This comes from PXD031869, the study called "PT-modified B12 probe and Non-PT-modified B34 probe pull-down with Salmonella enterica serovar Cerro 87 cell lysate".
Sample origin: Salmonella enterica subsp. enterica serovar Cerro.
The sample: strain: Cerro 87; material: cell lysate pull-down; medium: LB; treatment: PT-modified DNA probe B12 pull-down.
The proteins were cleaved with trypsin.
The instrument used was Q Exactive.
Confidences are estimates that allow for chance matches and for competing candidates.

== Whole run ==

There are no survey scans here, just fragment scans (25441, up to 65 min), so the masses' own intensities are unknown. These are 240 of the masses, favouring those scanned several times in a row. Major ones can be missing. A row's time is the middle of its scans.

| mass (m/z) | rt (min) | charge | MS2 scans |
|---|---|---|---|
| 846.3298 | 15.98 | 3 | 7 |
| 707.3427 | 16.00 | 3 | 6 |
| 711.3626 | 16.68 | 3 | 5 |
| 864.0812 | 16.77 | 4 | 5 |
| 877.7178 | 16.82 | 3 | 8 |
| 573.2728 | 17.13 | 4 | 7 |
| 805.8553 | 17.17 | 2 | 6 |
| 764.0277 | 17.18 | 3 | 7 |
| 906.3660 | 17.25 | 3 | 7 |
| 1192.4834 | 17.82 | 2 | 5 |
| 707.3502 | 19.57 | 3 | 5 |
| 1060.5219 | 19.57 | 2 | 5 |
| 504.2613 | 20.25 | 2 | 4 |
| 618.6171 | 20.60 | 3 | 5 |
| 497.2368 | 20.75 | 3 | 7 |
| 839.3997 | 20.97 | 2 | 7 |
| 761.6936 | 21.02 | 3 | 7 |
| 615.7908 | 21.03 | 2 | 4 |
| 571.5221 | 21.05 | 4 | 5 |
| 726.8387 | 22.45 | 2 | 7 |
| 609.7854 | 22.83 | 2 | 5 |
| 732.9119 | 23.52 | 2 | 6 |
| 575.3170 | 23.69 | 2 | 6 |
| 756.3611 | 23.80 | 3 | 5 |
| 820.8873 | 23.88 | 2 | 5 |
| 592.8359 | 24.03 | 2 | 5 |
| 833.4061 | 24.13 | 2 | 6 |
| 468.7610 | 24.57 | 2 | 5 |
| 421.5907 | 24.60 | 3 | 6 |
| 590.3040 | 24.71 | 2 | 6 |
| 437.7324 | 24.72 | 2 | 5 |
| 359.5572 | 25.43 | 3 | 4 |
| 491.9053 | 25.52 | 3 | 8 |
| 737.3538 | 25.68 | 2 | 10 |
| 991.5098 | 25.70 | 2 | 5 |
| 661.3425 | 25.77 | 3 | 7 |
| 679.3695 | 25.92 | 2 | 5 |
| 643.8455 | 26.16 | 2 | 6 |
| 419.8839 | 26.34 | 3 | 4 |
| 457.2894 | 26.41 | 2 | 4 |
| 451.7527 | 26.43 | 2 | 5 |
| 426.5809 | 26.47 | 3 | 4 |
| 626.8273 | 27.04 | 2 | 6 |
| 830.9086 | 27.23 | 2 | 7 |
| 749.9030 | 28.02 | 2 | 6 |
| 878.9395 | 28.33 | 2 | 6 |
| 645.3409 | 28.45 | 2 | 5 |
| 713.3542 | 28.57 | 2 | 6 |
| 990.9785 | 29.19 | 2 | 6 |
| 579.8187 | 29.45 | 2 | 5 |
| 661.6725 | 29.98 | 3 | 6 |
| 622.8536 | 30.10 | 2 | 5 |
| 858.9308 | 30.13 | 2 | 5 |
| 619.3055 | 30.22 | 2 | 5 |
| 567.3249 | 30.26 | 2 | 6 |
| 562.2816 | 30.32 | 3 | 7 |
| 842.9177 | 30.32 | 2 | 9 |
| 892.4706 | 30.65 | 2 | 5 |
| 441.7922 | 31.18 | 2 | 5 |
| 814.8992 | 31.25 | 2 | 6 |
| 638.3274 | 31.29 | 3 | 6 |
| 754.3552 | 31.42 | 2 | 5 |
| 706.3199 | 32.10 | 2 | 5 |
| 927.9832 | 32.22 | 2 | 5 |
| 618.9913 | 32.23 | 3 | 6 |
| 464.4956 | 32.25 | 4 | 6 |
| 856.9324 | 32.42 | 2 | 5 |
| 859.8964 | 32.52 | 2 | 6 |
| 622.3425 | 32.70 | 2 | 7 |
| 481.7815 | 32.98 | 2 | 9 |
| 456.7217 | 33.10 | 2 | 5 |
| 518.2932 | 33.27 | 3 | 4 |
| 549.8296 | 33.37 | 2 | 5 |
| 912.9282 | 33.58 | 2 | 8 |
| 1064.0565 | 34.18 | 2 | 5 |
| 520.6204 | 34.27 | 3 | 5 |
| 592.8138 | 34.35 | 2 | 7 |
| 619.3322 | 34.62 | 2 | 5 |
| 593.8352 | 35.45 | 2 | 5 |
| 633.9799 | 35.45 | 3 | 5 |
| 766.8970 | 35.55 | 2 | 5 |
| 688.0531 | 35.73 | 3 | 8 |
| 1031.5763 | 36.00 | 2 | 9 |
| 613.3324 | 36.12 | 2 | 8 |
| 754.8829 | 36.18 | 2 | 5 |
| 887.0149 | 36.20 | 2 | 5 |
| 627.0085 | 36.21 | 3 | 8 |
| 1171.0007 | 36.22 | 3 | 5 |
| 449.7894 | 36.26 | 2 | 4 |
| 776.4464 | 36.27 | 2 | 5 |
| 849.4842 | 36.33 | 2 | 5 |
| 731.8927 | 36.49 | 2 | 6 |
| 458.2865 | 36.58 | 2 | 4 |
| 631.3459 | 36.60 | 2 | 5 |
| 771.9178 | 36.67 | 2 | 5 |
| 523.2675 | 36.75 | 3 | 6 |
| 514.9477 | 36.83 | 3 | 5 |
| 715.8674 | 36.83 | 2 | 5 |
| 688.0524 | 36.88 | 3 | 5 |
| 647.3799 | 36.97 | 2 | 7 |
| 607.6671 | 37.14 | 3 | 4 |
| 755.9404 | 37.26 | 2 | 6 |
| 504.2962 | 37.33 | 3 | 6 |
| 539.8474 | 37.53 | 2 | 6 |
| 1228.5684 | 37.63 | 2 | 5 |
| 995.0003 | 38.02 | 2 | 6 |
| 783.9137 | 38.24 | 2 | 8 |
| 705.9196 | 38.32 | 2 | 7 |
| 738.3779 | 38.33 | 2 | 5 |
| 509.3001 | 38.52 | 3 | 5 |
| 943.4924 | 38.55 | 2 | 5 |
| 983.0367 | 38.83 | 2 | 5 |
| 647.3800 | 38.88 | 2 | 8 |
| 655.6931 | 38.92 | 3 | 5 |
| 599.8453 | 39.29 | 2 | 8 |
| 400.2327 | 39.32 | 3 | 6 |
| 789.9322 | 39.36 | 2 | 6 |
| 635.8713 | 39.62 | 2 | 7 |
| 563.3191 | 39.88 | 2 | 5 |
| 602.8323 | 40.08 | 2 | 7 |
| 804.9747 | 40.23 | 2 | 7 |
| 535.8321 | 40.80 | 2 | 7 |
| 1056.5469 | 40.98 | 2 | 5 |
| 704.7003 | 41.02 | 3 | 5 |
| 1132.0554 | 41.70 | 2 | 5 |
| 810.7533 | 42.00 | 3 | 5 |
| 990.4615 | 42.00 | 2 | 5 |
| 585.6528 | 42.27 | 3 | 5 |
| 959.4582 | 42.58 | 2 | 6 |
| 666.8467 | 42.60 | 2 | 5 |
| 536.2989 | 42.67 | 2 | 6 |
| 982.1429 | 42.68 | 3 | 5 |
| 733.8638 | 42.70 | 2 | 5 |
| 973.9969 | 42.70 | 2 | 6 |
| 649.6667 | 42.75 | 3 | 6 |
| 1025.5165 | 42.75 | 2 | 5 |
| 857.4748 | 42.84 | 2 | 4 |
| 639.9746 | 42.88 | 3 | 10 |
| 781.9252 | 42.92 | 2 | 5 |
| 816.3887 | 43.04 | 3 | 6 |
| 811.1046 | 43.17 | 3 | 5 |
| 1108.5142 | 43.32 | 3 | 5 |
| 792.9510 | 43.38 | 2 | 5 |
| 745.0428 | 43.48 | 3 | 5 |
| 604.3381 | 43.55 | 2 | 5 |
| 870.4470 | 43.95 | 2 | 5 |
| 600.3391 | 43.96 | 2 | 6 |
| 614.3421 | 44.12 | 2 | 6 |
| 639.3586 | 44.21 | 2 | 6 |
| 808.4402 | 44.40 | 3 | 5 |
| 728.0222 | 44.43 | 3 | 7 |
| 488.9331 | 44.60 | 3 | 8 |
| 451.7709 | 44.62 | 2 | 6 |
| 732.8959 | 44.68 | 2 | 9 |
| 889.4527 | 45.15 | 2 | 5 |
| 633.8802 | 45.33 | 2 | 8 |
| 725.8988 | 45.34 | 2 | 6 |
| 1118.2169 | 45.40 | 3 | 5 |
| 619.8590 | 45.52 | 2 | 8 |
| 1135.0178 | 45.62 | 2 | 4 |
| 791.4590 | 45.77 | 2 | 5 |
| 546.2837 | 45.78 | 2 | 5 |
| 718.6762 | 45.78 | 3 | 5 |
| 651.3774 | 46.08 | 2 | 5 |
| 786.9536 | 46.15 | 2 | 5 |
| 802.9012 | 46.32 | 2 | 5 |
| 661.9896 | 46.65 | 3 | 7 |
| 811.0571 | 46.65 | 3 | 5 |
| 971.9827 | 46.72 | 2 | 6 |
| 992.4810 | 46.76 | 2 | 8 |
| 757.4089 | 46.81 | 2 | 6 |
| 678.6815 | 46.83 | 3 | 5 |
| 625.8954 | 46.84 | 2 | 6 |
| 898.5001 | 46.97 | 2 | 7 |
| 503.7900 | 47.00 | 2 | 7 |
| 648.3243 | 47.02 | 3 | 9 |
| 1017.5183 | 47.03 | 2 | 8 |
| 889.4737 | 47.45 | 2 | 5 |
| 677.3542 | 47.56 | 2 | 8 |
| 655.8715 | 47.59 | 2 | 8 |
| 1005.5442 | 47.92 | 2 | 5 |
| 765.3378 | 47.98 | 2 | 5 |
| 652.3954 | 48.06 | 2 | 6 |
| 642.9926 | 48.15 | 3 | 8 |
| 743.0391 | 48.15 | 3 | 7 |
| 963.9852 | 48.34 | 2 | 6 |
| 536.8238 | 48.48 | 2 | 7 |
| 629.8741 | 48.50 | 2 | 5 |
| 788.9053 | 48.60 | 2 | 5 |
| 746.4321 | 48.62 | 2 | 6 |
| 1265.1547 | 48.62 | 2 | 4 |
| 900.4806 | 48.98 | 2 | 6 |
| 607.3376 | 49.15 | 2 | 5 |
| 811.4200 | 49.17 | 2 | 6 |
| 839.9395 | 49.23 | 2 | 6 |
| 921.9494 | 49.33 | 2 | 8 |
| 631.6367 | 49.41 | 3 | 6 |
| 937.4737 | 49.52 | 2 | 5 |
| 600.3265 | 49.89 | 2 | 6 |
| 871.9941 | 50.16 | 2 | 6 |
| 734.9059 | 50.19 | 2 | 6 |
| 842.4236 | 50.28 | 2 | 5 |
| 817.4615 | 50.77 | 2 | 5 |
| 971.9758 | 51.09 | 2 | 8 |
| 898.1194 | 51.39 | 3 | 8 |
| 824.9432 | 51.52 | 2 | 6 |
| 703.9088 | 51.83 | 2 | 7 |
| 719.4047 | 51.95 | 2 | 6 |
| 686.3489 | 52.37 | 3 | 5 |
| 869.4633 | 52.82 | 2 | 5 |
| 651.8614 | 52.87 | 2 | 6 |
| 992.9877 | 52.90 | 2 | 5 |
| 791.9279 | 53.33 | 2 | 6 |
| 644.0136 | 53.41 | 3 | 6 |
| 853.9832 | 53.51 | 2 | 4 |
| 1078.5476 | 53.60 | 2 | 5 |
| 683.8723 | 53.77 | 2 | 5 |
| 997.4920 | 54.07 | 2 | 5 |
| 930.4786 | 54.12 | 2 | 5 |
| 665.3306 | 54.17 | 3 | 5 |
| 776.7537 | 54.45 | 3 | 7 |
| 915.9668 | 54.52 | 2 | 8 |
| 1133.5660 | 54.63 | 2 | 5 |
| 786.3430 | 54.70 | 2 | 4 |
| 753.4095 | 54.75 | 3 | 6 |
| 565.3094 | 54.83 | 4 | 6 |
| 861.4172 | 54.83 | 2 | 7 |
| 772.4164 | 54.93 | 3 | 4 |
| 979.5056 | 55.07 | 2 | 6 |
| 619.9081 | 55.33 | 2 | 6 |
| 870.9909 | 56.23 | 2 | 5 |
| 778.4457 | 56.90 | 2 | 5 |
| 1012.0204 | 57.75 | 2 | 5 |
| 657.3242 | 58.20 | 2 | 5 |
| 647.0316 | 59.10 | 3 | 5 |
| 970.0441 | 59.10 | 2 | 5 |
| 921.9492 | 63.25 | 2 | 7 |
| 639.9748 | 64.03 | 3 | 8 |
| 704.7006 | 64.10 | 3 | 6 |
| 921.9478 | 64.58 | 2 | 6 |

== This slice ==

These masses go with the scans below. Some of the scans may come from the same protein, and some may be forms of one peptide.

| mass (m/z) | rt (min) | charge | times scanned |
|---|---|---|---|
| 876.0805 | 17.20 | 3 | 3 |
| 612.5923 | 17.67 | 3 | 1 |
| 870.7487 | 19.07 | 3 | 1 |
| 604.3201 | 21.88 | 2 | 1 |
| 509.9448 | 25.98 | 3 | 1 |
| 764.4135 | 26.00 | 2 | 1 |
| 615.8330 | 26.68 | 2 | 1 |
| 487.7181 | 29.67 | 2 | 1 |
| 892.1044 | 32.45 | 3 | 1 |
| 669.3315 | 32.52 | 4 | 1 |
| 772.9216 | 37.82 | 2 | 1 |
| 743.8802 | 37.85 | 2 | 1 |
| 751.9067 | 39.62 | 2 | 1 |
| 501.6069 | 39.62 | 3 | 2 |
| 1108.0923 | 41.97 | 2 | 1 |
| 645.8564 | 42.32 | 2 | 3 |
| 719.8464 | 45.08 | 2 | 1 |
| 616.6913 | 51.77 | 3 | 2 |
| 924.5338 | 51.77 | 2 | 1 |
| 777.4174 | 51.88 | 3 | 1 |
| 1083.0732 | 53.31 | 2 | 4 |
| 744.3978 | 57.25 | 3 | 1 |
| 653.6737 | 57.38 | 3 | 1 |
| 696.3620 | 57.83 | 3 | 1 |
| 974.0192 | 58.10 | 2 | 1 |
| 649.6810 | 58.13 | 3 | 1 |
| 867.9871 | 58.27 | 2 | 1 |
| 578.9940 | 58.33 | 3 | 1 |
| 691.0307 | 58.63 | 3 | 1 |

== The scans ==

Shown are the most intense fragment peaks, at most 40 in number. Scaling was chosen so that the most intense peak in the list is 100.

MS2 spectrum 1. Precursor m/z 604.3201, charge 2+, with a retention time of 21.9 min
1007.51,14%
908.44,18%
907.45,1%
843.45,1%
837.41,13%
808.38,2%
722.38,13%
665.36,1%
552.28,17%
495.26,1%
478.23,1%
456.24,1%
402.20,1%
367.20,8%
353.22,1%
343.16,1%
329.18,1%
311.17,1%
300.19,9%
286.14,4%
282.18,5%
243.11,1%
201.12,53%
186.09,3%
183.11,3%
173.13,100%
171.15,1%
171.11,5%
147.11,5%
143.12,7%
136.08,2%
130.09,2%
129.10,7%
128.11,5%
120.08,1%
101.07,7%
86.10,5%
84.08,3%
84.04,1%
Peptide matches:
- TVVADGIGQGYK	near certain, 99%
Protein: UPF0325 protein YaeH (yaeH, Q7CR64)
Fragment annotation: 173.13 [a2], 201.12 [b2], 908.44 [y9], 552.28 [y5], 1007.51 [y10], 837.41 [y8], 722.38 [y7], 300.19 [b3], 367.20 [y3], 129.10 [y1-H2O], 101.07 [imm. Q], 143.12 [internal-VA-CO], 282.18 [b3-H2O], 86.10 [imm. L/I], 171.11 [internal-VA], 147.11 [y1], 286.14 [internal-VAD], 183.11 [b2-H2O], 186.09 [internal-GQ], 84.08 [imm. K-NH3], 130.09 [y1-NH3], 136.08 [imm. Y], 495.26 [y4], 478.23 [y4-NH3], 243.11 [internal-GQG], 665.36 [y6], 353.22 [b4-H2O], 84.04 [imm. Q-NH3], 343.16 [internal-VADG]

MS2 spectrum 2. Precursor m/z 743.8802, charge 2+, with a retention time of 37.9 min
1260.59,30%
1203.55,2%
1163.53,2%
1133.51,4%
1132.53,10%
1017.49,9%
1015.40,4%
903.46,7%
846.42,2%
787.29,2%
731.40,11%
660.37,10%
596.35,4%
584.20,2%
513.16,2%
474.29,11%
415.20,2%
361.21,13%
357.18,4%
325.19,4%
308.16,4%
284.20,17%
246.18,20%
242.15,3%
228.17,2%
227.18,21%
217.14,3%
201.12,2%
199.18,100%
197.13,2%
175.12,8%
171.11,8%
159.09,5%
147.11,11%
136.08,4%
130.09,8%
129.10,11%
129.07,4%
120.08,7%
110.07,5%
Peptide matches:
- IIGADNGDAWLDVK	near certain, 99%
Protein: Chaperone protein DnaK (dnaK, Q8Z9R1)
Fragment annotation: 199.18 [a2], 1260.59 [y12], 227.18 [b2], 246.18 [y2], 284.20 [b3], 361.21 [y3], 129.10 [y1-H2O], 147.11 [y1], 731.40 [y6], 474.29 [y4], 660.37 [y5], 1132.53 [y10], 1017.49 [y9], 130.09 [y1-NH3], 171.11 [internal-IG], 903.46 [y8], 159.09 [imm. W], 129.07 [internal-GA], 357.18 [internal-IGAD], 242.15 [internal-IGA], 846.42 [y7], 1203.55 [y11], 415.20 [internal-WLD]

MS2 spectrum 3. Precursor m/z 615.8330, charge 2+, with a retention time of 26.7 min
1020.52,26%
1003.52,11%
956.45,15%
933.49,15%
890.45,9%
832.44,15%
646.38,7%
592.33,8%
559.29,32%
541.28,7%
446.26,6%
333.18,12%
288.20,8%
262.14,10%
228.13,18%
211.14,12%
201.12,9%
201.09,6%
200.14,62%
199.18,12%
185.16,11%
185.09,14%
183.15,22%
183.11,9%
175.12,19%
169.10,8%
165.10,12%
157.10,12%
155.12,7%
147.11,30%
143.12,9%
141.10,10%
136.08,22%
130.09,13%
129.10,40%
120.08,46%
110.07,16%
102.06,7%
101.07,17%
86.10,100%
Peptide matches:
- LPSTGESLLADK	near certain, 99%
Protein: Ribokinase (rbsK_5, A0A447PVK3)
Fragment annotation: 86.10 [imm. L/I], 129.10 [y1-H2O], 559.29 [y11^2], 147.11 [y1], 1020.52 [y10], 183.15 [a2], 933.49 [y9], 832.44 [y8], 185.09 [internal-PS], 130.09 [y1-NH3], 211.14 [b2], 157.10 [internal-PS-CO], 333.18 [y3], 262.14 [y2], 183.11 [internal-SL-H2O], 201.12 [internal-SL], 102.06 [imm. E], 646.38 [y6], 446.26 [y4]

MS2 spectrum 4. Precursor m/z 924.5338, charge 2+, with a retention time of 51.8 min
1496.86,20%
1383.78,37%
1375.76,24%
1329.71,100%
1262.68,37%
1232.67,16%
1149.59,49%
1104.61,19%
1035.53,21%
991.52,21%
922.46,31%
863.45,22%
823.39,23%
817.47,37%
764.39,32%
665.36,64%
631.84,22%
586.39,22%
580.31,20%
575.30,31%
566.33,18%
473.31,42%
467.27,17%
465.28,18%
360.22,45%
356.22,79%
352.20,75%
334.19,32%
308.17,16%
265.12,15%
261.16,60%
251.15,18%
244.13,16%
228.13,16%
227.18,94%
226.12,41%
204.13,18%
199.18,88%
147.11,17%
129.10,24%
Peptide matches:
- ITHLDQDVLNILLVNK	near certain, 99%
Protein: Lipopolysaccharide 3-alpha-galactosyltransferase (waaO, A0A2T9Q975)
Fragment annotation: 227.18 [internal-IL], 199.18 [internal-IL-CO], 352.20 [b3], 261.16 [y2], 1149.59 [b10], 360.22 [y3], 473.31 [y4], 817.47 [y14^2], 1262.68 [b11], 1383.78 [y12], 334.19 [b3-H2O], 575.30 [b10^2], 922.46 [b8], 1375.76 [b12], 129.10 [y1-H2O], 823.39 [b7], 631.84 [b11^2], 586.39 [y5], 1496.86 [y13], 580.31 [b5], 251.15 [internal-HL], 465.28 [b4], 147.11 [y1], 228.13 [internal-LN], 244.13 [y2-NH3]

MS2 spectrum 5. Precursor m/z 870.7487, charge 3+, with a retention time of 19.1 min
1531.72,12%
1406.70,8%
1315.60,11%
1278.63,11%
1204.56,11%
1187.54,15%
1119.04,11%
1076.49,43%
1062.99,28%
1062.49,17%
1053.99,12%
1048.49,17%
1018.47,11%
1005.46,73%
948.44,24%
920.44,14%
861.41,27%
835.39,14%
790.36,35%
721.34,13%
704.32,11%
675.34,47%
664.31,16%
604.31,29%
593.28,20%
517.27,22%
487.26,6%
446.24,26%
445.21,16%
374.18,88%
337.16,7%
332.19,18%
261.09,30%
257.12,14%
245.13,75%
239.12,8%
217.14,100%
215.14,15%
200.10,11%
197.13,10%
Peptide matches:
- LMEIAQQQHAQQQAGSADASANNAK	near certain, 99%
Protein: Chaperone protein DnaK (dnaK, Q8Z9R1)
Fragment annotation: 217.14 [a2], 374.18 [b3], 245.13 [b2], 1005.46 [y11], 675.34 [y7], 1076.49 [y12], 790.36 [y8], 261.09 [internal-ME], 604.31 [y6], 1062.99 [y21^2 iso1], 861.41 [y9], 446.24 [y4], 948.44 [y10], 517.27 [y5], 332.19 [y3], 1062.49 [y21^2], 445.21 [internal-MEIA], 1187.54 [y13-NH3], 257.12 [internal-QQ], 1053.99 [y21-NH3^2], 1531.72 [y16], 1119.04 [y22^2], 1278.63 [b11], 200.10 [internal-AQ], 1315.60 [y14-NH3], 1204.56 [y13], 1018.47 [y20-NH3^2], 1406.70 [b12], 337.16 [internal-QHA], 487.26 [b4]

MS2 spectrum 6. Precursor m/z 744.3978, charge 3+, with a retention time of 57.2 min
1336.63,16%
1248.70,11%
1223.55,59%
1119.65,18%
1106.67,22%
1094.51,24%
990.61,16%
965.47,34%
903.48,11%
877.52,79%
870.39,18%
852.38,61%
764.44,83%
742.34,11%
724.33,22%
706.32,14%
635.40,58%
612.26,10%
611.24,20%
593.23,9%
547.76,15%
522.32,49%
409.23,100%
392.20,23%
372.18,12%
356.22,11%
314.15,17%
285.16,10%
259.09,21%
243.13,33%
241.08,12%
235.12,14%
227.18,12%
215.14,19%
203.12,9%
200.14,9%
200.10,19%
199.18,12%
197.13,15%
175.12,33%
Peptide matches:
- AQNIPVLSYLANHFASLSGTK	toss-up, 60%
Protein: Threonine/serine transporter TdcC (tdcC, Q8ZLW1), if the peptide is right
Fragment annotation: 200.10 [b2], 314.15 [b3]

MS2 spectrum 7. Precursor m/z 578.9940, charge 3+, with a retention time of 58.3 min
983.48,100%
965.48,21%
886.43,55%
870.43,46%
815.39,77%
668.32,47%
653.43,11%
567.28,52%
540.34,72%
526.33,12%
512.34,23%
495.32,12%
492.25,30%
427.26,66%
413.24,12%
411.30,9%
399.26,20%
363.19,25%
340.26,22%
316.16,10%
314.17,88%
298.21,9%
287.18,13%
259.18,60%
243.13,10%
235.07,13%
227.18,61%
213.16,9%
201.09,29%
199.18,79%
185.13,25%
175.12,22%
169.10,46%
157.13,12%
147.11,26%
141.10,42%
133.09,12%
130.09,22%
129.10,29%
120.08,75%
Peptide matches:
- LILAEIVPAFTGFSEK	near certain, 99%
Protein: Ascorbate-specific PTS system EIIC component (C3N96_09670, A0A5X7P6E8)
Fragment annotation: 983.48 [y9], 314.17 [internal-LAE], 199.18 [a2], 815.39 [y7], 120.08 [imm. F], 540.34 [b5], 427.26 [internal-ILAE], 227.18 [b2], 886.43 [y8], 567.28 [y5], 668.32 [y6], 169.10 [internal-PA], 141.10 [internal-PA-CO], 492.25 [y9^2], 129.10 [y1-H2O], 201.09 [internal-AE], 147.11 [y1], 185.13 [internal-LA], 363.19 [y3], 512.34 [a5], 130.09 [y1-NH3], 340.26 [b3], 965.48 [y9-H2O], 413.24 [internal-AEIV], 157.13 [internal-LA-CO], 653.43 [b6], 316.16 [internal-PAF], 243.13 [internal-EI], 213.16 [internal-IV], 298.21 [internal-ILA], 411.30 [b4]

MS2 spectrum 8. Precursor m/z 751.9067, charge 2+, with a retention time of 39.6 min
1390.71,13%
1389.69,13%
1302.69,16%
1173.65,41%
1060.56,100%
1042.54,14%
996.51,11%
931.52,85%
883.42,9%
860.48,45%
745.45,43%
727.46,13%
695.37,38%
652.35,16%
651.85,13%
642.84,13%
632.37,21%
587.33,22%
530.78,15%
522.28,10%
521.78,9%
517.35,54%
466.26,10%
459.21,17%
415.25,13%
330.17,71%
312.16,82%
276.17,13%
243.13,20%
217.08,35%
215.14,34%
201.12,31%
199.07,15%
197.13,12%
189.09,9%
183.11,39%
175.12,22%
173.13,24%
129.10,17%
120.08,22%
Peptide matches:
- ISEIEADLDKLTR	near certain, 99%
Protein: UPF0325 protein YaeH (yaeH, Q7CR64)
Fragment annotation: 1060.56 [y9], 931.52 [y8], 312.16 [b3-H2O], 330.17 [b3], 517.35 [y4], 860.48 [y7], 745.45 [y6], 1173.65 [y10], 183.11 [b2-H2O], 695.37 [y12^2], 217.08 [internal-SE], 215.14 [internal-LT], 201.12 [b2], 173.13 [a2], 175.12 [y1], 587.33 [y10^2], 632.37 [y5], 243.13 [internal-EI], 459.21 [internal-SEIE], 1302.69 [y11], 652.35 [y11^2 iso1], 199.07 [internal-SE-H2O], 530.78 [y9^2], 651.85 [y11^2], 276.17 [y2], 642.84 [y11-H2O^2], 197.13 [internal-LT-H2O], 466.26 [y8^2], 522.28 [y9-H2O^2 iso1], 521.78 [y9-H2O^2], 189.09 [internal-SE-CO]

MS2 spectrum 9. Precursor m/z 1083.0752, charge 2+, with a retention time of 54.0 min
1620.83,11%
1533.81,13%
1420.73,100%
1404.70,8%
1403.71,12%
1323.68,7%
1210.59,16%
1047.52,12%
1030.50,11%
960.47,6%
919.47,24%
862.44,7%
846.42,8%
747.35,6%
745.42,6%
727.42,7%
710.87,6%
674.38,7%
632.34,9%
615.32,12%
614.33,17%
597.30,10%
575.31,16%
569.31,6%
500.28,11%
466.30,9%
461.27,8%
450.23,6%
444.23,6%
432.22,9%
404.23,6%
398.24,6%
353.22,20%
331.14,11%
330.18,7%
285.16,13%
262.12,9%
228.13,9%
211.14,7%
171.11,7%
Peptide matches:
- IGLNFSLPLYQGGMVNSQVK	near certain, 98%
Protein: Outer membrane protein TolC (tolC, A0A2T9QB68)
Fragment annotation: 1420.73 [y13], 919.47 [y9], 614.33 [b6-H2O], 575.31 [y5], 1210.59 [y11], 285.16 [internal-GLN], 1533.81 [y14], 615.32 [b6-NH3], 1047.52 [y10], 1030.50 [y10-NH3], 1620.83 [y15], 432.22 [internal-GLNF], 262.12 [internal-NF], 632.34 [b6], 228.13 [internal-LN], 461.27 [y4], 674.38 [y6], 862.44 [y8], 727.42 [b7-H2O], 171.11 [b2], 211.14 [internal-LP], 1323.68 [y12], 398.24 [b4], 710.87 [y13^2], 745.42 [b7]

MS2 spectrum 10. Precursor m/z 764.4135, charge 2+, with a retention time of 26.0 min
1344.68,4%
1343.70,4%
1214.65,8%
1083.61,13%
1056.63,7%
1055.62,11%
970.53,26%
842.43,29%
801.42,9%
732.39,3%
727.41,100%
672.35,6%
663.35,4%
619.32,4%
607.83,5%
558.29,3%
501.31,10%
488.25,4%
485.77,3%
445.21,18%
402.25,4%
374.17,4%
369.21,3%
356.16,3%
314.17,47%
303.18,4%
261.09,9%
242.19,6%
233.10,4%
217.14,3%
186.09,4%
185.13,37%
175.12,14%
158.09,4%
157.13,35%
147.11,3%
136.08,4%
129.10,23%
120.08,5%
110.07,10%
Peptide matches:
- AIEMLKDPEVVQR	near certain, 99%
Protein: Lipopolysaccharide 3-alpha-galactosyltransferase (waaO, A0A2T9Q975)
Fragment annotation: 727.41 [y6], 314.17 [b3], 185.13 [b2], 157.13 [a2], 842.43 [y7], 970.53 [y8], 445.21 [b4], 175.12 [y1], 1083.61 [y9], 501.31 [y4], 801.42 [b7], 261.09 [internal-EM], 1214.65 [y10], 242.19 [internal-LK], 672.35 [y11^2], 607.83 [y10^2], 1343.70 [y11], 402.25 [y3], 488.25 [internal-MLKD], 158.09 [y1-NH3], 303.18 [y2], 663.35 [y11-H2O^2], 374.17 [internal-IEM], 233.10 [internal-EM-CO], 485.77 [y8^2], 558.29 [b5], 356.16 [internal-IEM-H2O]

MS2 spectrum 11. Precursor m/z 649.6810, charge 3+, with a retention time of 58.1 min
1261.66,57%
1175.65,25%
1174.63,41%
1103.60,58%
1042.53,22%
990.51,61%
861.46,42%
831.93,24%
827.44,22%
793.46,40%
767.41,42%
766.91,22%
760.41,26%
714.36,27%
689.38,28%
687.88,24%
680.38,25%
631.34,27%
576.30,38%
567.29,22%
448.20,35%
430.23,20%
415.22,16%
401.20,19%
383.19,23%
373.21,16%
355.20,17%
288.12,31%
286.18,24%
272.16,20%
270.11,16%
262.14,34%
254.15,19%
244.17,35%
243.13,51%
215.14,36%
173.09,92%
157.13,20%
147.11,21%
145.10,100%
Peptide matches:
- TAIESALSALETALKGEDK	near certain, 99%
Protein: Chaperone protein DnaK (dnaK, Q8Z9R1)
Fragment annotation: 145.10 [a2], 173.09 [b2], 990.51 [y9], 1103.60 [y10], 1261.66 [y12], 243.13 [internal-IE], 861.46 [y8], 1174.63 [y11], 576.30 [y5], 215.14 [internal-IE-CO], 448.20 [y4], 262.14 [y2], 288.12 [internal-ESA], 689.38 [y6], 631.34 [y12^2], 760.41 [y7], 286.18 [b3], 687.88 [y13^2], 766.91 [y15^2], 147.11 [y1], 272.16 [internal-SAL], 401.20 [internal-AIES], 254.15 [internal-SAL-H2O], 270.11 [internal-ESA-H2O], 415.22 [b4]

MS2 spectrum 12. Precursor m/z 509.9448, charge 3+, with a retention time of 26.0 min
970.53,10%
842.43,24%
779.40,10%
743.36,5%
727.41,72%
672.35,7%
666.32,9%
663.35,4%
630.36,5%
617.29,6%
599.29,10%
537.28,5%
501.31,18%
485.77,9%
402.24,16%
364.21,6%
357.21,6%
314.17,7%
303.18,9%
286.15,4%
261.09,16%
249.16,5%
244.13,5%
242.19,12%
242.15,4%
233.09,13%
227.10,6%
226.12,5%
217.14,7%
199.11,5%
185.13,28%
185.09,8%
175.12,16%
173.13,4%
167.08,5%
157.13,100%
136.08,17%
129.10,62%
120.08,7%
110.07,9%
Same neutral mass as scan 10, at another charge and at about the same time. Shared peaks include that scan's y2, y3, y4, y6, y7, y8, y8^2 and y11^2.
Peptide matches:
- AIEMLKDPEVVQR	near certain, 99%
Protein: Lipopolysaccharide 3-alpha-galactosyltransferase (waaO, A0A2T9Q975)
Fragment annotation: 157.13 [a2], 727.41 [y6], 185.13 [b2], 842.43 [y7], 501.31 [y4], 175.12 [y1], 261.09 [internal-EM], 402.24 [y3], 233.09 [internal-EM-CO], 242.19 [internal-LK], 970.53 [y8], 303.18 [y2], 485.77 [y8^2], 672.35 [y11^2], 314.17 [b3], 357.21 [internal-LKD], 227.10 [internal-PE], 364.21 [y6^2], 244.13 [internal-KD], 630.36 [y5], 199.11 [internal-PE-CO], 286.15 [y2-NH3], 663.35 [y11-H2O^2]

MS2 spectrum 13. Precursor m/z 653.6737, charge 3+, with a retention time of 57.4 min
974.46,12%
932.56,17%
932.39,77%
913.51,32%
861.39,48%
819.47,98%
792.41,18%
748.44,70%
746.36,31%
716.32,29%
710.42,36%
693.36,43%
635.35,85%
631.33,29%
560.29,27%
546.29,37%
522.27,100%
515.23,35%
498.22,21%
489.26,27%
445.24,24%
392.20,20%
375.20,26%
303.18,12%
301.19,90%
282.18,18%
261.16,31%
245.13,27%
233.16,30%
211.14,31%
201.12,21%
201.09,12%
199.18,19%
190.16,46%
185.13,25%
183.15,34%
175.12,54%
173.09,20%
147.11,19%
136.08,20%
Peptide matches:
- IAISQLDMLLDDAAWQR	near certain, 99%
Protein: Protein FliZ (fliZ, P0A210)
Fragment annotation: 175.12 [y1], 861.39 [y7], 746.36 [y6], 631.33 [y5], 245.13 [y3^2], 560.29 [y4], 489.26 [y3], 185.13 [b2], 303.18 [y2], 974.46 [y8]
Probably mixed in: FLSQPFFVAEVFTGSPGK, charge 3, m/z 653.34; its peaks: 147.11 [y1], 261.16 [b2], 301.19 [y3], 445.24 [y5], 546.29 [y6], 693.36 [y7]

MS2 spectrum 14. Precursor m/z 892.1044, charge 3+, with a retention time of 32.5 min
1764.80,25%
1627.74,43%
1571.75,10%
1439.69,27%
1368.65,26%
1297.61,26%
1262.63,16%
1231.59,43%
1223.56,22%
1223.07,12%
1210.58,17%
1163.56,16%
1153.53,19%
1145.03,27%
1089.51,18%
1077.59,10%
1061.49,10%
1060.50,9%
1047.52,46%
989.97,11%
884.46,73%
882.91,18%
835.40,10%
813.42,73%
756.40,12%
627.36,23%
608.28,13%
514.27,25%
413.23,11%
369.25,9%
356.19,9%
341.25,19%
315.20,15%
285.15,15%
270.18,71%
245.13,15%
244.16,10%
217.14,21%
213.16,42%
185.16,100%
Peptide matches:
- VIGVQAENVHGMAASYYAGEITTHR	near certain, 99%
Protein: L-threonine dehydratase catabolic TdcB (tdcB, A0A2T9QB10)
Fragment annotation: 185.16 [a2], 813.42 [y7], 884.46 [y8], 270.18 [b3], 1047.52 [y9], 1231.59 [y23^2], 1627.74 [y15], 213.16 [b2], 1145.03 [y21-NH3^2], 1439.69 [y13], 1297.61 [y11], 1368.65 [y12], 514.27 [y4], 1764.80 [y16], 627.36 [y5], 341.25 [a4], 1153.53 [y21^2], 1089.51 [y20^2], 882.91 [y16^2], 1210.58 [y10], 285.15 [internal-GVQ], 756.40 [y6], 1223.07 [y23-NH3^2], 413.23 [y3], 356.19 [internal-GVQA], 369.25 [b4]

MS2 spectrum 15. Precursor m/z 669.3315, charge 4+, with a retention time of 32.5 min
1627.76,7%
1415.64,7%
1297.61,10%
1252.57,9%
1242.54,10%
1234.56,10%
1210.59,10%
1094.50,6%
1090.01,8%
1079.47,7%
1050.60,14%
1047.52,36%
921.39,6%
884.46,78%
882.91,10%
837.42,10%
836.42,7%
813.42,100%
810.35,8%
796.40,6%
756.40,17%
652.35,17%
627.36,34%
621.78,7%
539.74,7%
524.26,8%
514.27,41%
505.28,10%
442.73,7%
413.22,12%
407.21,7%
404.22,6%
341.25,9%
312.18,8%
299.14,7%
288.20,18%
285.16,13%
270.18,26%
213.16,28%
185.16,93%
Same neutral mass as scan 14, in a different charge state and at about the same time. Recurring here: that scan's y5, y6, y7, y8, y9, y10, y11 and y16^2.
Peptide matches:
- VIGVQAENVHGMAASYYAGEITTHR	near certain, 99%
Protein: L-threonine dehydratase catabolic TdcB (tdcB, A0A2T9QB10)
Fragment annotation: 813.42 [y7], 185.16 [a2], 884.46 [y8], 514.27 [y4], 1047.52 [y9], 627.36 [y5], 213.16 [b2], 270.18 [b3], 756.40 [y6], 285.16 [internal-GVQ], 413.22 [y3], 1297.61 [y11], 1210.59 [y10], 882.91 [y16^2], 524.26 [y9^2], 312.18 [y2], 442.73 [y8^2], 407.21 [y7^2]

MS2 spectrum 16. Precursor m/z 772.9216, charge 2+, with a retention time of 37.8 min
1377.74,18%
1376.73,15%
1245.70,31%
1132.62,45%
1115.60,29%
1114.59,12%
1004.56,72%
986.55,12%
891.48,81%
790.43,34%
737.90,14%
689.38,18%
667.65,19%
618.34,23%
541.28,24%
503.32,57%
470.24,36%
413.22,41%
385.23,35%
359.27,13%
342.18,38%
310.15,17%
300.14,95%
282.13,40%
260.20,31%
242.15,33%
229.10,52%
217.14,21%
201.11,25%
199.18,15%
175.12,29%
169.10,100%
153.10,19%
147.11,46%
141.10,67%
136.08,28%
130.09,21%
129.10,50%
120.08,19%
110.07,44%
Peptide matches: no reliable match

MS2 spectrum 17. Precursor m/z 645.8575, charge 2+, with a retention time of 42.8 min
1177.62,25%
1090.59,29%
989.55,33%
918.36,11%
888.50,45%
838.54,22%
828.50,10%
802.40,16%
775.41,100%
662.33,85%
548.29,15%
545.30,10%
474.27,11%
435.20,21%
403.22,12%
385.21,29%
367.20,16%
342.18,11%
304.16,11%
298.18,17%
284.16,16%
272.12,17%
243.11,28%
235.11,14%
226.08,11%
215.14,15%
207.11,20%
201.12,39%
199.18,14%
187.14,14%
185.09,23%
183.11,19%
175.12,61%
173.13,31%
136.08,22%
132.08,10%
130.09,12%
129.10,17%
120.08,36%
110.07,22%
Peptide matches:
- ISTTLINLMER	toss-up, 50%
- ISTTIINLMER	toss-up, 50%
Protein: 3-ketoacyl-CoA thiolase (fadA, P0A2H7)
Fragment annotation for the first candidate: 775.41 [y6], 662.33 [y5], 175.12 [y1], 888.50 [y7], 201.12 [b2], 989.55 [y8], 173.13 [a2], 385.21 [b4-H2O], 1090.59 [y9], 1177.62 [y10], 435.20 [y3], 183.11 [b2-H2O], 284.16 [b3-H2O], 548.29 [y4], 215.14 [internal-TL], 187.14 [internal-TL-CO], 403.22 [b4], 304.16 [y2]

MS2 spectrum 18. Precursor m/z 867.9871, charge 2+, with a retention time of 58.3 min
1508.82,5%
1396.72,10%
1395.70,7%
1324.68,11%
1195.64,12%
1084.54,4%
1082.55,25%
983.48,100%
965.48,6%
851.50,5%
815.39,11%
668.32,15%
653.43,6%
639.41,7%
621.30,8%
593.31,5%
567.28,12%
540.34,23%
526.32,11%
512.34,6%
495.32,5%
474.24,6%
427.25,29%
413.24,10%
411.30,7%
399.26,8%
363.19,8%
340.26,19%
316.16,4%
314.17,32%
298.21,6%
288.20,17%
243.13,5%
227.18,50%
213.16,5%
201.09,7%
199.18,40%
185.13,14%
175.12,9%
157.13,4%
The same neutral mass as scan 7, at another charge and at about the same time. Shared peaks include scan 7's b4, b5, b6, y3, y5, y6, y7 and y9.
Peptide matches:
- LILAEIVPAFTGFSEK	near certain, 99%
Protein: Ascorbate-specific PTS system EIIC component (C3N96_09670, A0A5X7P6E8)
Fragment annotation: 983.48 [y9], 227.18 [b2], 199.18 [a2], 314.17 [internal-LAE], 427.25 [internal-ILAE], 1082.55 [y10], 540.34 [b5], 340.26 [b3], 668.32 [y6], 185.13 [internal-LA], 567.28 [y5], 1195.64 [y11], 815.39 [y7], 1324.68 [y12], 413.24 [internal-AEIV], 1396.72 [y13 iso1], 621.30 [internal-PAFTGF], 363.19 [y3], 411.30 [b4], 1395.70 [y13], 201.09 [internal-AE], 512.34 [a5], 298.21 [internal-ILA], 965.48 [y9-H2O], 653.43 [b6], 474.24 [internal-PAFTG], 243.13 [internal-EI], 213.16 [internal-IV], 157.13 [internal-LA-CO], 316.16 [internal-PAF]

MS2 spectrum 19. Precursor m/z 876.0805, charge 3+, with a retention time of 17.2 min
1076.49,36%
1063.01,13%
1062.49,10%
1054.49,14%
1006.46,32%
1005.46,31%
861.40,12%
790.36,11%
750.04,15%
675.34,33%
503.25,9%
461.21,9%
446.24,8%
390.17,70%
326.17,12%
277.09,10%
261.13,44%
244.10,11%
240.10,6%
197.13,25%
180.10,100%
Compared with scan 5, the neutral mass is about 16.00 Da heavier. The peaks in common include that scan's y4, y7, y8, y9, y11, y12 and y21^2. Moved by the same mass: that scan's b2 to 261.13, b3 to 390.17, b4 to 503.25.
Peptide matches:
- LM[Oxidation]EIAQQQHAQQQAGSADASANNAK	very likely, 90%
Protein: Chaperone protein DnaK (dnaK, Q8Z9R1)
Fragment annotation: 390.17 [b3], 261.13 [b2], 1076.49 [y12], 675.34 [y7], 1006.46 [y11 iso1], 1005.46 [y11], 197.13 [b2-CH4SO], 326.17 [b3-CH4SO], 861.40 [y9], 790.36 [y8], 1062.49 [y21^2], 277.09 [internal-M[Oxidation]E], 461.21 [internal-M[Oxidation]EIA], 503.25 [b4], 446.24 [y4]

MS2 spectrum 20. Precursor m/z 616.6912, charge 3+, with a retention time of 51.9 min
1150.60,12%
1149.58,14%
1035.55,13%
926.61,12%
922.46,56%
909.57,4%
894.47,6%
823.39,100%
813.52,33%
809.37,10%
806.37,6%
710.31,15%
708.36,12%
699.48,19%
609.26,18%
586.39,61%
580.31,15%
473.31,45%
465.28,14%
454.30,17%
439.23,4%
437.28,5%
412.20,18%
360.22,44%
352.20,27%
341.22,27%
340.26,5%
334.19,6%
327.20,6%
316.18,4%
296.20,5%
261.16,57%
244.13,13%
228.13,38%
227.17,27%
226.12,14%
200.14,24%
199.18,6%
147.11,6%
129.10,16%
The same neutral mass as scan 4, in a different charge state and at about the same time. Shared peaks include scan 4's b7, b8, b10, y1, y2, y3, y4 and y5.
Peptide matches:
- ITHLDQDVLNILLVNK	near certain, 99%
Protein: Lipopolysaccharide 3-alpha-galactosyltransferase (waaO, A0A2T9Q975)
Fragment annotation: 823.39 [b7], 586.39 [y5], 261.16 [y2], 922.46 [b8], 473.31 [y4], 360.22 [y3], 228.13 [internal-LN], 813.52 [y7], 227.17 [internal-IL], 352.20 [b3], 341.22 [internal-LNI], 200.14 [internal-LN-CO], 699.48 [y6], 412.20 [b7^2], 454.30 [internal-LNIL], 129.10 [y1-H2O], 580.31 [b5], 465.28 [b4], 1149.58 [b10], 244.13 [y2-NH3], 1035.55 [b9], 708.36 [b6], 926.61 [y8], 199.18 [internal-IL-CO], 147.11 [y1], 806.37 [b7-NH3], 327.20 [internal-VLN], 894.47 [a8], 334.19 [b3-H2O], 340.26 [internal-ILL], 909.57 [y8-NH3]

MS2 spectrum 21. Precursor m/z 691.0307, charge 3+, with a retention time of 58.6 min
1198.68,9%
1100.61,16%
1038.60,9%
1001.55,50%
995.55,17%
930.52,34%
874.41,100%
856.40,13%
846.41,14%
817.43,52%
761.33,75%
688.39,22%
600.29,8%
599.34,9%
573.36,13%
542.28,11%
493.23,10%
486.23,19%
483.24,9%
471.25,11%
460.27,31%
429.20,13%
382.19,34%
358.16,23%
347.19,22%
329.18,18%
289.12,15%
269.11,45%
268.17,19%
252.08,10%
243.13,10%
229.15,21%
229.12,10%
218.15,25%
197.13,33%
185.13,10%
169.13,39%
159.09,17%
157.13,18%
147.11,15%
Peptide matches:
- MHITYDLPVAIEDILEAK	near certain, 99%
Protein: L-threonine dehydratase catabolic TdcB (tdcB, A0A2T9QB10)
Fragment annotation: 874.41 [b7], 761.33 [b6], 817.43 [y7], 1001.55 [y9], 269.11 [b2], 169.13 [internal-PV-CO], 930.52 [y8], 382.19 [b3], 197.13 [internal-PV], 460.27 [y4], 218.15 [y2], 358.16 [internal-IED], 688.39 [y6], 347.19 [y3], 268.17 [internal-PVA], 486.23 [b8^2], 157.13 [internal-AI-CO], 329.18 [y3-H2O], 1100.61 [y10], 147.11 [y1], 846.41 [a7], 429.20 [internal-AIED], 856.40 [b7-H2O], 573.36 [y5], 471.25 [internal-IEDI], 243.13 [internal-IE], 493.23 [internal-ITYD], 185.13 [internal-AI], 229.12 [internal-DL], 483.24 [b4], 599.34 [y11^2]

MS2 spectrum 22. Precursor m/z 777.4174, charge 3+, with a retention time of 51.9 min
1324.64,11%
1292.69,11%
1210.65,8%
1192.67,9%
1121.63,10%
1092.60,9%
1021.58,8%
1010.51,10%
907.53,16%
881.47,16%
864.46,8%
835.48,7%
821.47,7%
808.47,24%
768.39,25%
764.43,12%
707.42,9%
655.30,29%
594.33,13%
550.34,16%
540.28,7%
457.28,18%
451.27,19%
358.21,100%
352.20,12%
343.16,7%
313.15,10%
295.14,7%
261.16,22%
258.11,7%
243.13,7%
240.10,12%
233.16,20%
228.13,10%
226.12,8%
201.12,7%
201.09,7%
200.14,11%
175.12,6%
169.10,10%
Peptide matches: no peptide assigned

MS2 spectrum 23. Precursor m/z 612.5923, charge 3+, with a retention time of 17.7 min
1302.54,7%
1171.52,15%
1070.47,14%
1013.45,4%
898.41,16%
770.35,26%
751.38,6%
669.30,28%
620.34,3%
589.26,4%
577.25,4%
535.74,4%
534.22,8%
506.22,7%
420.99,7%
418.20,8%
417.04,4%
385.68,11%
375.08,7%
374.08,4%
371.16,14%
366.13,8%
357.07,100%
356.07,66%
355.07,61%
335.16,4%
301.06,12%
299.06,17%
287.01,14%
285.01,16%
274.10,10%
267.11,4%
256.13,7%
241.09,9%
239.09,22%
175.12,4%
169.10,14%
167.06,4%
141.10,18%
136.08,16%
Peptide matches: not identified

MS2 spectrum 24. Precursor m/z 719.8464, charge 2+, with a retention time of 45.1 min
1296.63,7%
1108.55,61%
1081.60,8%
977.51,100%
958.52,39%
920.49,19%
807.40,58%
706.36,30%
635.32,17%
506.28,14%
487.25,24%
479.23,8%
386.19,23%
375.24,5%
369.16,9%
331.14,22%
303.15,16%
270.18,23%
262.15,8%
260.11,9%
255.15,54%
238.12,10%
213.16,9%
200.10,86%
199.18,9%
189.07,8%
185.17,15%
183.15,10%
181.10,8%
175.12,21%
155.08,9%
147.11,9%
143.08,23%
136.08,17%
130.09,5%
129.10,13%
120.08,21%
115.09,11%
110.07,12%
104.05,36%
Peptide matches:
- AAGMMGLTAEMLSR	near certain, 99%
Protein: 3-ketoacyl-CoA thiolase (fadA, P0A2H7)
Fragment annotation: 977.51 [y9], 200.10 [b3], 1108.55 [y10], 807.40 [y7], 104.05 [imm. M], 706.36 [y6], 143.08 [b2], 331.14 [b4], 175.12 [y1], 920.49 [y8], 635.32 [y5], 303.15 [a4], 506.28 [y4], 115.09 [a2], 260.11 [internal-AGM], 262.15 [y2], 189.07 [internal-GM], 375.24 [y3]

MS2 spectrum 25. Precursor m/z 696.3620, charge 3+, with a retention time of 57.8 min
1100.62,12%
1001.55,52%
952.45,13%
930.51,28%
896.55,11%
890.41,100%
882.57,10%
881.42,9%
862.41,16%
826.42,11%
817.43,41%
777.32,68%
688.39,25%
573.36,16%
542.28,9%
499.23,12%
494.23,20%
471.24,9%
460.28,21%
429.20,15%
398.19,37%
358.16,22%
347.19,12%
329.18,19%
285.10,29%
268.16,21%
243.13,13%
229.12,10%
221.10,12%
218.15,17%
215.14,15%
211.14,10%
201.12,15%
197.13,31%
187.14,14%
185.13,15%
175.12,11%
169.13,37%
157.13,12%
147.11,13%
Compared with scan 21, the neutral mass is about 15.99 Da heavier. Shared peaks include that scan's y3, y4, y5, y6, y7, y8, y9 and y10. Shifted by that mass: scan 21's b2 to 285.10, b3 to 398.19, b4 to 499.23, b6 to 777.32, b7 to 890.41.
Peptide matches:
- M[Oxidation]HITYDLPVAIEDILEAK	near certain, 99%
Protein: L-threonine dehydratase catabolic TdcB (tdcB, A0A2T9QB10)
Fragment annotation: 890.41 [b7], 777.32 [b6], 1001.55 [y9], 817.43 [y7], 398.19 [b3], 169.13 [internal-PV-CO], 197.13 [internal-PV], 285.10 [b2], 930.51 [y8], 688.39 [y6], 358.16 [internal-IED], 268.16 [internal-PVA], 460.28 [y4], 494.23 [b8^2], 329.18 [y3-H2O], 218.15 [y2], 573.36 [y5], 201.12 [y2-NH3], 215.14 [internal-IT], 429.20 [internal-AIED], 185.13 [internal-AI], 187.14 [internal-IT-CO], 243.13 [internal-IE], 147.11 [y1], 221.10 [b2-CH4SO], 1100.62 [y10], 157.13 [internal-AI-CO], 499.23 [b4], 347.19 [y3], 211.14 [internal-LP], 229.12 [internal-DL], 471.24 [internal-IEDI]

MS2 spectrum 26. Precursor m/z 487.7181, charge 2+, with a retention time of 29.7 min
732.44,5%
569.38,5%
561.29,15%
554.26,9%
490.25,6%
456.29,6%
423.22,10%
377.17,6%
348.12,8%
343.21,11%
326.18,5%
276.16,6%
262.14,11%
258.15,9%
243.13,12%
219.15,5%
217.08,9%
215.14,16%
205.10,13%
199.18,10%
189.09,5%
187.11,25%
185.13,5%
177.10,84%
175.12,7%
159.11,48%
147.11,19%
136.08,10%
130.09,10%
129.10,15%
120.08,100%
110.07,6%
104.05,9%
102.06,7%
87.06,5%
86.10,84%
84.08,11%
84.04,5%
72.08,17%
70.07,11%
Peptide matches:
- GFSEMFEK	near certain, 99%
Protein: Nucleoside permease (nupC, A0A2T9QCC5)
Fragment annotation: 120.08 [imm. F], 177.10 [a2], 147.11 [y1], 129.10 [y1-H2O], 205.10 [b2], 84.08 [imm. K-NH3], 423.22 [y3], 130.09 [y1-NH3], 104.05 [imm. M], 217.08 [internal-SE], 554.26 [y4], 258.15 [y2-H2O], 348.12 [internal-SEM], 102.06 [imm. E], 276.16 [y2], 84.04 [imm. E-H2O], 189.09 [internal-SE-CO]

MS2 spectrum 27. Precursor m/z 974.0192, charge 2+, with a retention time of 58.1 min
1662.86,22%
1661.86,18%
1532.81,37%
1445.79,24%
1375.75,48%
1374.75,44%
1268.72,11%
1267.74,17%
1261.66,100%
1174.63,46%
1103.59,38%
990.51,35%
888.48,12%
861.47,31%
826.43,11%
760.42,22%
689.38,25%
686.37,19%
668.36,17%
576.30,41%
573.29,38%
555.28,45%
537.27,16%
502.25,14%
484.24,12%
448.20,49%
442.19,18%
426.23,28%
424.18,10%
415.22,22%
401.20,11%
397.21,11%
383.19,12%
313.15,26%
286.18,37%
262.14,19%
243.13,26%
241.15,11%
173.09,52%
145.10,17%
The same neutral mass as scan 11, in a different charge state and at about the same time. Recurring here: scan 11's y5, y6, y7, y8, y9, y10, y11 and y12.
Peptide matches:
- TAIESALSALETALKGEDK	near certain, 99%
Protein: Chaperone protein DnaK (dnaK, Q8Z9R1)
Fragment annotation: 1261.66 [y12], 173.09 [b2], 448.20 [y4], 1375.75 [y13 iso1], 1174.63 [y11], 555.28 [b6-H2O], 1374.75 [y13], 576.30 [y5], 1103.59 [y10], 573.29 [b6], 1532.81 [y15], 286.18 [b3], 990.51 [y9], 861.47 [y8], 243.13 [internal-IE], 689.38 [y6], 1445.79 [y14], 1662.86 [y16 iso1], 415.22 [b4], 760.42 [y7], 262.14 [y2], 686.37 [b7], 1661.86 [y16], 668.36 [b7-H2O], 145.10 [a2], 502.25 [b5], 484.24 [b5-H2O], 401.20 [internal-AIES], 826.43 [b9-H2O], 397.21 [b4-H2O]

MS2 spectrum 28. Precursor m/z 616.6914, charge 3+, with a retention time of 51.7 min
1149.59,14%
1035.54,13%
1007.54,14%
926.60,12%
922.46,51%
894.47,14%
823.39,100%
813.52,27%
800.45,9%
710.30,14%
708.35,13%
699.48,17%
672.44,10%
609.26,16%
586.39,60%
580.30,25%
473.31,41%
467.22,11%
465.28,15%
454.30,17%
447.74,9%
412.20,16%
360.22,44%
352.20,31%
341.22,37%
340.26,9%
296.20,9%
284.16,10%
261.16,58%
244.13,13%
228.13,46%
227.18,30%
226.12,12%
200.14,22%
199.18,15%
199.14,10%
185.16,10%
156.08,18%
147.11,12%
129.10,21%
Same precursor as scan 20 and at about the same time. The peaks in common include scan 20's y1, y2, y3, y4, y5, y6, y7 and y8.
Peptide matches:
- ITHLDQDVLNILLVNK	near certain, 99%
Protein: Lipopolysaccharide 3-alpha-galactosyltransferase (waaO, A0A2T9Q975)
Fragment annotation: 823.39 [b7], 586.39 [y5], 261.16 [y2], 922.46 [b8], 228.13 [internal-LN], 360.22 [y3], 473.31 [y4], 341.22 [internal-LNI], 352.20 [b3], 227.18 [internal-IL], 813.52 [y7], 580.30 [b5], 200.14 [internal-LN-CO], 129.10 [y1-H2O], 454.30 [internal-LNIL], 699.48 [y6], 412.20 [b7^2], 465.28 [b4], 199.18 [internal-IL-CO], 1149.59 [b10], 894.47 [a8], 244.13 [y2-NH3], 1035.54 [b9], 147.11 [y1], 926.60 [y8], 467.22 [internal-THLD], 340.26 [internal-ILL]

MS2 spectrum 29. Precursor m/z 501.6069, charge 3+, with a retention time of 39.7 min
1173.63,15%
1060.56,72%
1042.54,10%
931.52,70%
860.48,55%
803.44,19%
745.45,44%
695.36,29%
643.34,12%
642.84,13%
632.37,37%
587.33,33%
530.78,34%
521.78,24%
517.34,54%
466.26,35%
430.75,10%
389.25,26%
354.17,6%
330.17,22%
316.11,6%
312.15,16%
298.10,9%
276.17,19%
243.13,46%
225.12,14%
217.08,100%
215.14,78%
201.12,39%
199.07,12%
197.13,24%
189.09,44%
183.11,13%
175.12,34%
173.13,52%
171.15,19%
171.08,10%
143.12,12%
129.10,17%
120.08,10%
The same neutral mass as scan 8, at another charge and at about the same time. Shared peaks include that scan's y6, y7, y8, y8^2, y9, y9^2, y10^2 and y12^2.
Peptide matches:
- ISEIEADLDKLTR	near certain, 99%
Protein: UPF0325 protein YaeH (yaeH, Q7CR64)
Fragment annotation: 217.08 [internal-SE], 215.14 [internal-LT], 1060.56 [y9], 931.52 [y8], 860.48 [y7], 517.34 [y4], 173.13 [a2], 243.13 [internal-EI], 745.45 [y6], 189.09 [internal-SE-CO], 201.12 [b2], 632.37 [y5], 466.26 [y8^2], 530.78 [y9^2], 175.12 [y1], 587.33 [y10^2], 695.36 [y12^2], 389.25 [y3], 197.13 [internal-LT-H2O], 521.78 [y9-H2O^2], 330.17 [b3], 276.17 [y2], 312.15 [b3-H2O], 225.12 [internal-EI-H2O], 642.84 [y11-H2O^2], 183.11 [b2-H2O], 643.34 [b6], 199.07 [internal-SE-H2O], 1042.54 [y9-H2O], 430.75 [y7^2], 298.10 [internal-EAD-H2O], 316.11 [internal-EAD]

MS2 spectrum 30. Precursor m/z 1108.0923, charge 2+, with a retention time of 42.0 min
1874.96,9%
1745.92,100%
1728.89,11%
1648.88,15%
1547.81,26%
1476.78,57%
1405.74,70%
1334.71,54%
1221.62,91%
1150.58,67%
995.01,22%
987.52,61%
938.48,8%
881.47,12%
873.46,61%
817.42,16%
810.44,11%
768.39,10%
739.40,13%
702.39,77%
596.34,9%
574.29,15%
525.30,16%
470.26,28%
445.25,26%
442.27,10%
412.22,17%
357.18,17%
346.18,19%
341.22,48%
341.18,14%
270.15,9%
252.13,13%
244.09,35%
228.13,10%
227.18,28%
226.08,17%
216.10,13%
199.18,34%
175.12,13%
Peptide matches:
- IINEPTAAALAYGLDKEVGNR	near certain, 99%
Protein: Chaperone protein DnaK (dnaK, Q8Z9R1)
Fragment annotation: 1745.92 [y17], 1221.62 [y11], 702.39 [y6], 1405.74 [y13], 1150.58 [y10], 987.52 [y9], 873.46 [y17^2], 1476.78 [y14], 1334.71 [y12], 341.22 [b3], 244.09 [internal-NE], 199.18 [a2], 227.18 [b2], 470.26 [b4], 445.25 [y4], 1547.81 [y15], 995.01 [y19^2], 346.18 [y3], 226.08 [internal-NE-H2O], 412.22 [internal-PTAAA], 357.18 [internal-INE], 817.42 [y7], 525.30 [internal-PTAAAL], 1648.88 [y16], 574.29 [y5], 341.18 [internal-PTAA], 175.12 [y1], 739.40 [b7], 252.13 [internal-PTA-H2O], 216.10 [internal-NE-CO], 881.47 [b9], 1728.89 [y17-NH3], 810.44 [b8], 442.27 [a4], 228.13 [internal-IN], 270.15 [internal-PTA], 1874.96 [y18]

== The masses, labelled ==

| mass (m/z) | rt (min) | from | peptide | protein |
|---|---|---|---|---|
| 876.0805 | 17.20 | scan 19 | LM[Oxidation]EIAQQQHAQQQAGSADASANNAK | dnaK |
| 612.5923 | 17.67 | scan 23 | not assigned | - |
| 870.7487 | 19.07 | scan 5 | LMEIAQQQHAQQQAGSADASANNAK | dnaK |
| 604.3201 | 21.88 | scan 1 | TVVADGIGQGYK | yaeH |
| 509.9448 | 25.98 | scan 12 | AIEMLKDPEVVQR | waaO |
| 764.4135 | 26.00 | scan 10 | AIEMLKDPEVVQR | waaO |
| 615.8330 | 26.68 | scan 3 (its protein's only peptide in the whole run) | LPSTGESLLADK | Ribokinase (A0A447PVK3) (rests on one peptide) |
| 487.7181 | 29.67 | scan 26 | GFSEMFEK | nupC |
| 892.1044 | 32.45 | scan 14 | VIGVQAENVHGMAASYYAGEITTHR | tdcB |
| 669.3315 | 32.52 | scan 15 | VIGVQAENVHGMAASYYAGEITTHR | tdcB |
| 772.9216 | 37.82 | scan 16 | not assigned | - |
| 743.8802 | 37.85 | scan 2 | IIGADNGDAWLDVK | dnaK |
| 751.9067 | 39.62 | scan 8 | ISEIEADLDKLTR | yaeH |
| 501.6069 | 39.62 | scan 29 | ISEIEADLDKLTR | yaeH |
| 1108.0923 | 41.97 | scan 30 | IINEPTAAALAYGLDKEVGNR | dnaK |
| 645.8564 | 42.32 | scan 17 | ISTTLINLMER (I or L uncertain) | fadA |
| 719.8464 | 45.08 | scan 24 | AAGMMGLTAEMLSR | fadA |
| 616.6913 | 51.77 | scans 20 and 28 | ITHLDQDVLNILLVNK | waaO |
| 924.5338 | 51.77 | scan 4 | ITHLDQDVLNILLVNK | waaO |
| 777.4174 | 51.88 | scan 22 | not assigned | - |
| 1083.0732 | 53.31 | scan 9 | IGLNFSLPLYQGGMVNSQVK | tolC |
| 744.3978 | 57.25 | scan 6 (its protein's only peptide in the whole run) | AQNIPVLSYLANHFASLSGTK (uncertain) | tdcC, if the peptide is right (rests on one peptide) |
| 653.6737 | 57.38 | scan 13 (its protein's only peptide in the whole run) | IAISQLDMLLDDAAWQR | fliZ (rests on one peptide) |
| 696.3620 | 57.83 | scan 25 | M[Oxidation]HITYDLPVAIEDILEAK | tdcB |
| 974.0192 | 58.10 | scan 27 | TAIESALSALETALKGEDK | dnaK |
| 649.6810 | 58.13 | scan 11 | TAIESALSALETALKGEDK | dnaK |
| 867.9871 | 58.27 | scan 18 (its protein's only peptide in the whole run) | LILAEIVPAFTGFSEK | Ascorbate-specific PTS system EIIC component (A0A5X7P6E8) (rests on one peptide) |
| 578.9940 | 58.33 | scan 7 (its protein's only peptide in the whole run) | LILAEIVPAFTGFSEK | Ascorbate-specific PTS system EIIC component (A0A5X7P6E8) (rests on one peptide) |
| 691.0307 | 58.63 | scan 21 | MHITYDLPVAIEDILEAK | tdcB |

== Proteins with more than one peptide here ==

- Scans 1, 8 and 29: 2 peptides of UPF0325 protein YaeH (yaeH, Q7CR64). These scans cover residues 56-67 and 115-127 of its 128 residues.
- Scans 2, 5, 11, 19, 27 and 30: 4 peptides of Chaperone protein DnaK (dnaK, Q8Z9R1). These scans cover residues 93-106, 168-188, 563-581 and 598-622 of its 638 residues.
- Scans 4, 10, 12, 20 and 28: 2 peptides of Lipopolysaccharide 3-alpha-galactosyltransferase (waaO, A0A2T9Q975). These scans cover residues 202-230 of its 337 residues.
- Scans 14, 15, 21 and 25: 2 peptides of L-threonine dehydratase catabolic TdcB (tdcB, A0A2T9QB10). These scans cover residues 1-18 and 205-229 of its 329 residues.
- Scans 17 and 24: 2 peptides of 3-ketoacyl-CoA thiolase (fadA, P0A2H7). These scans cover residues 143-156 and 352-362 of its 387 residues.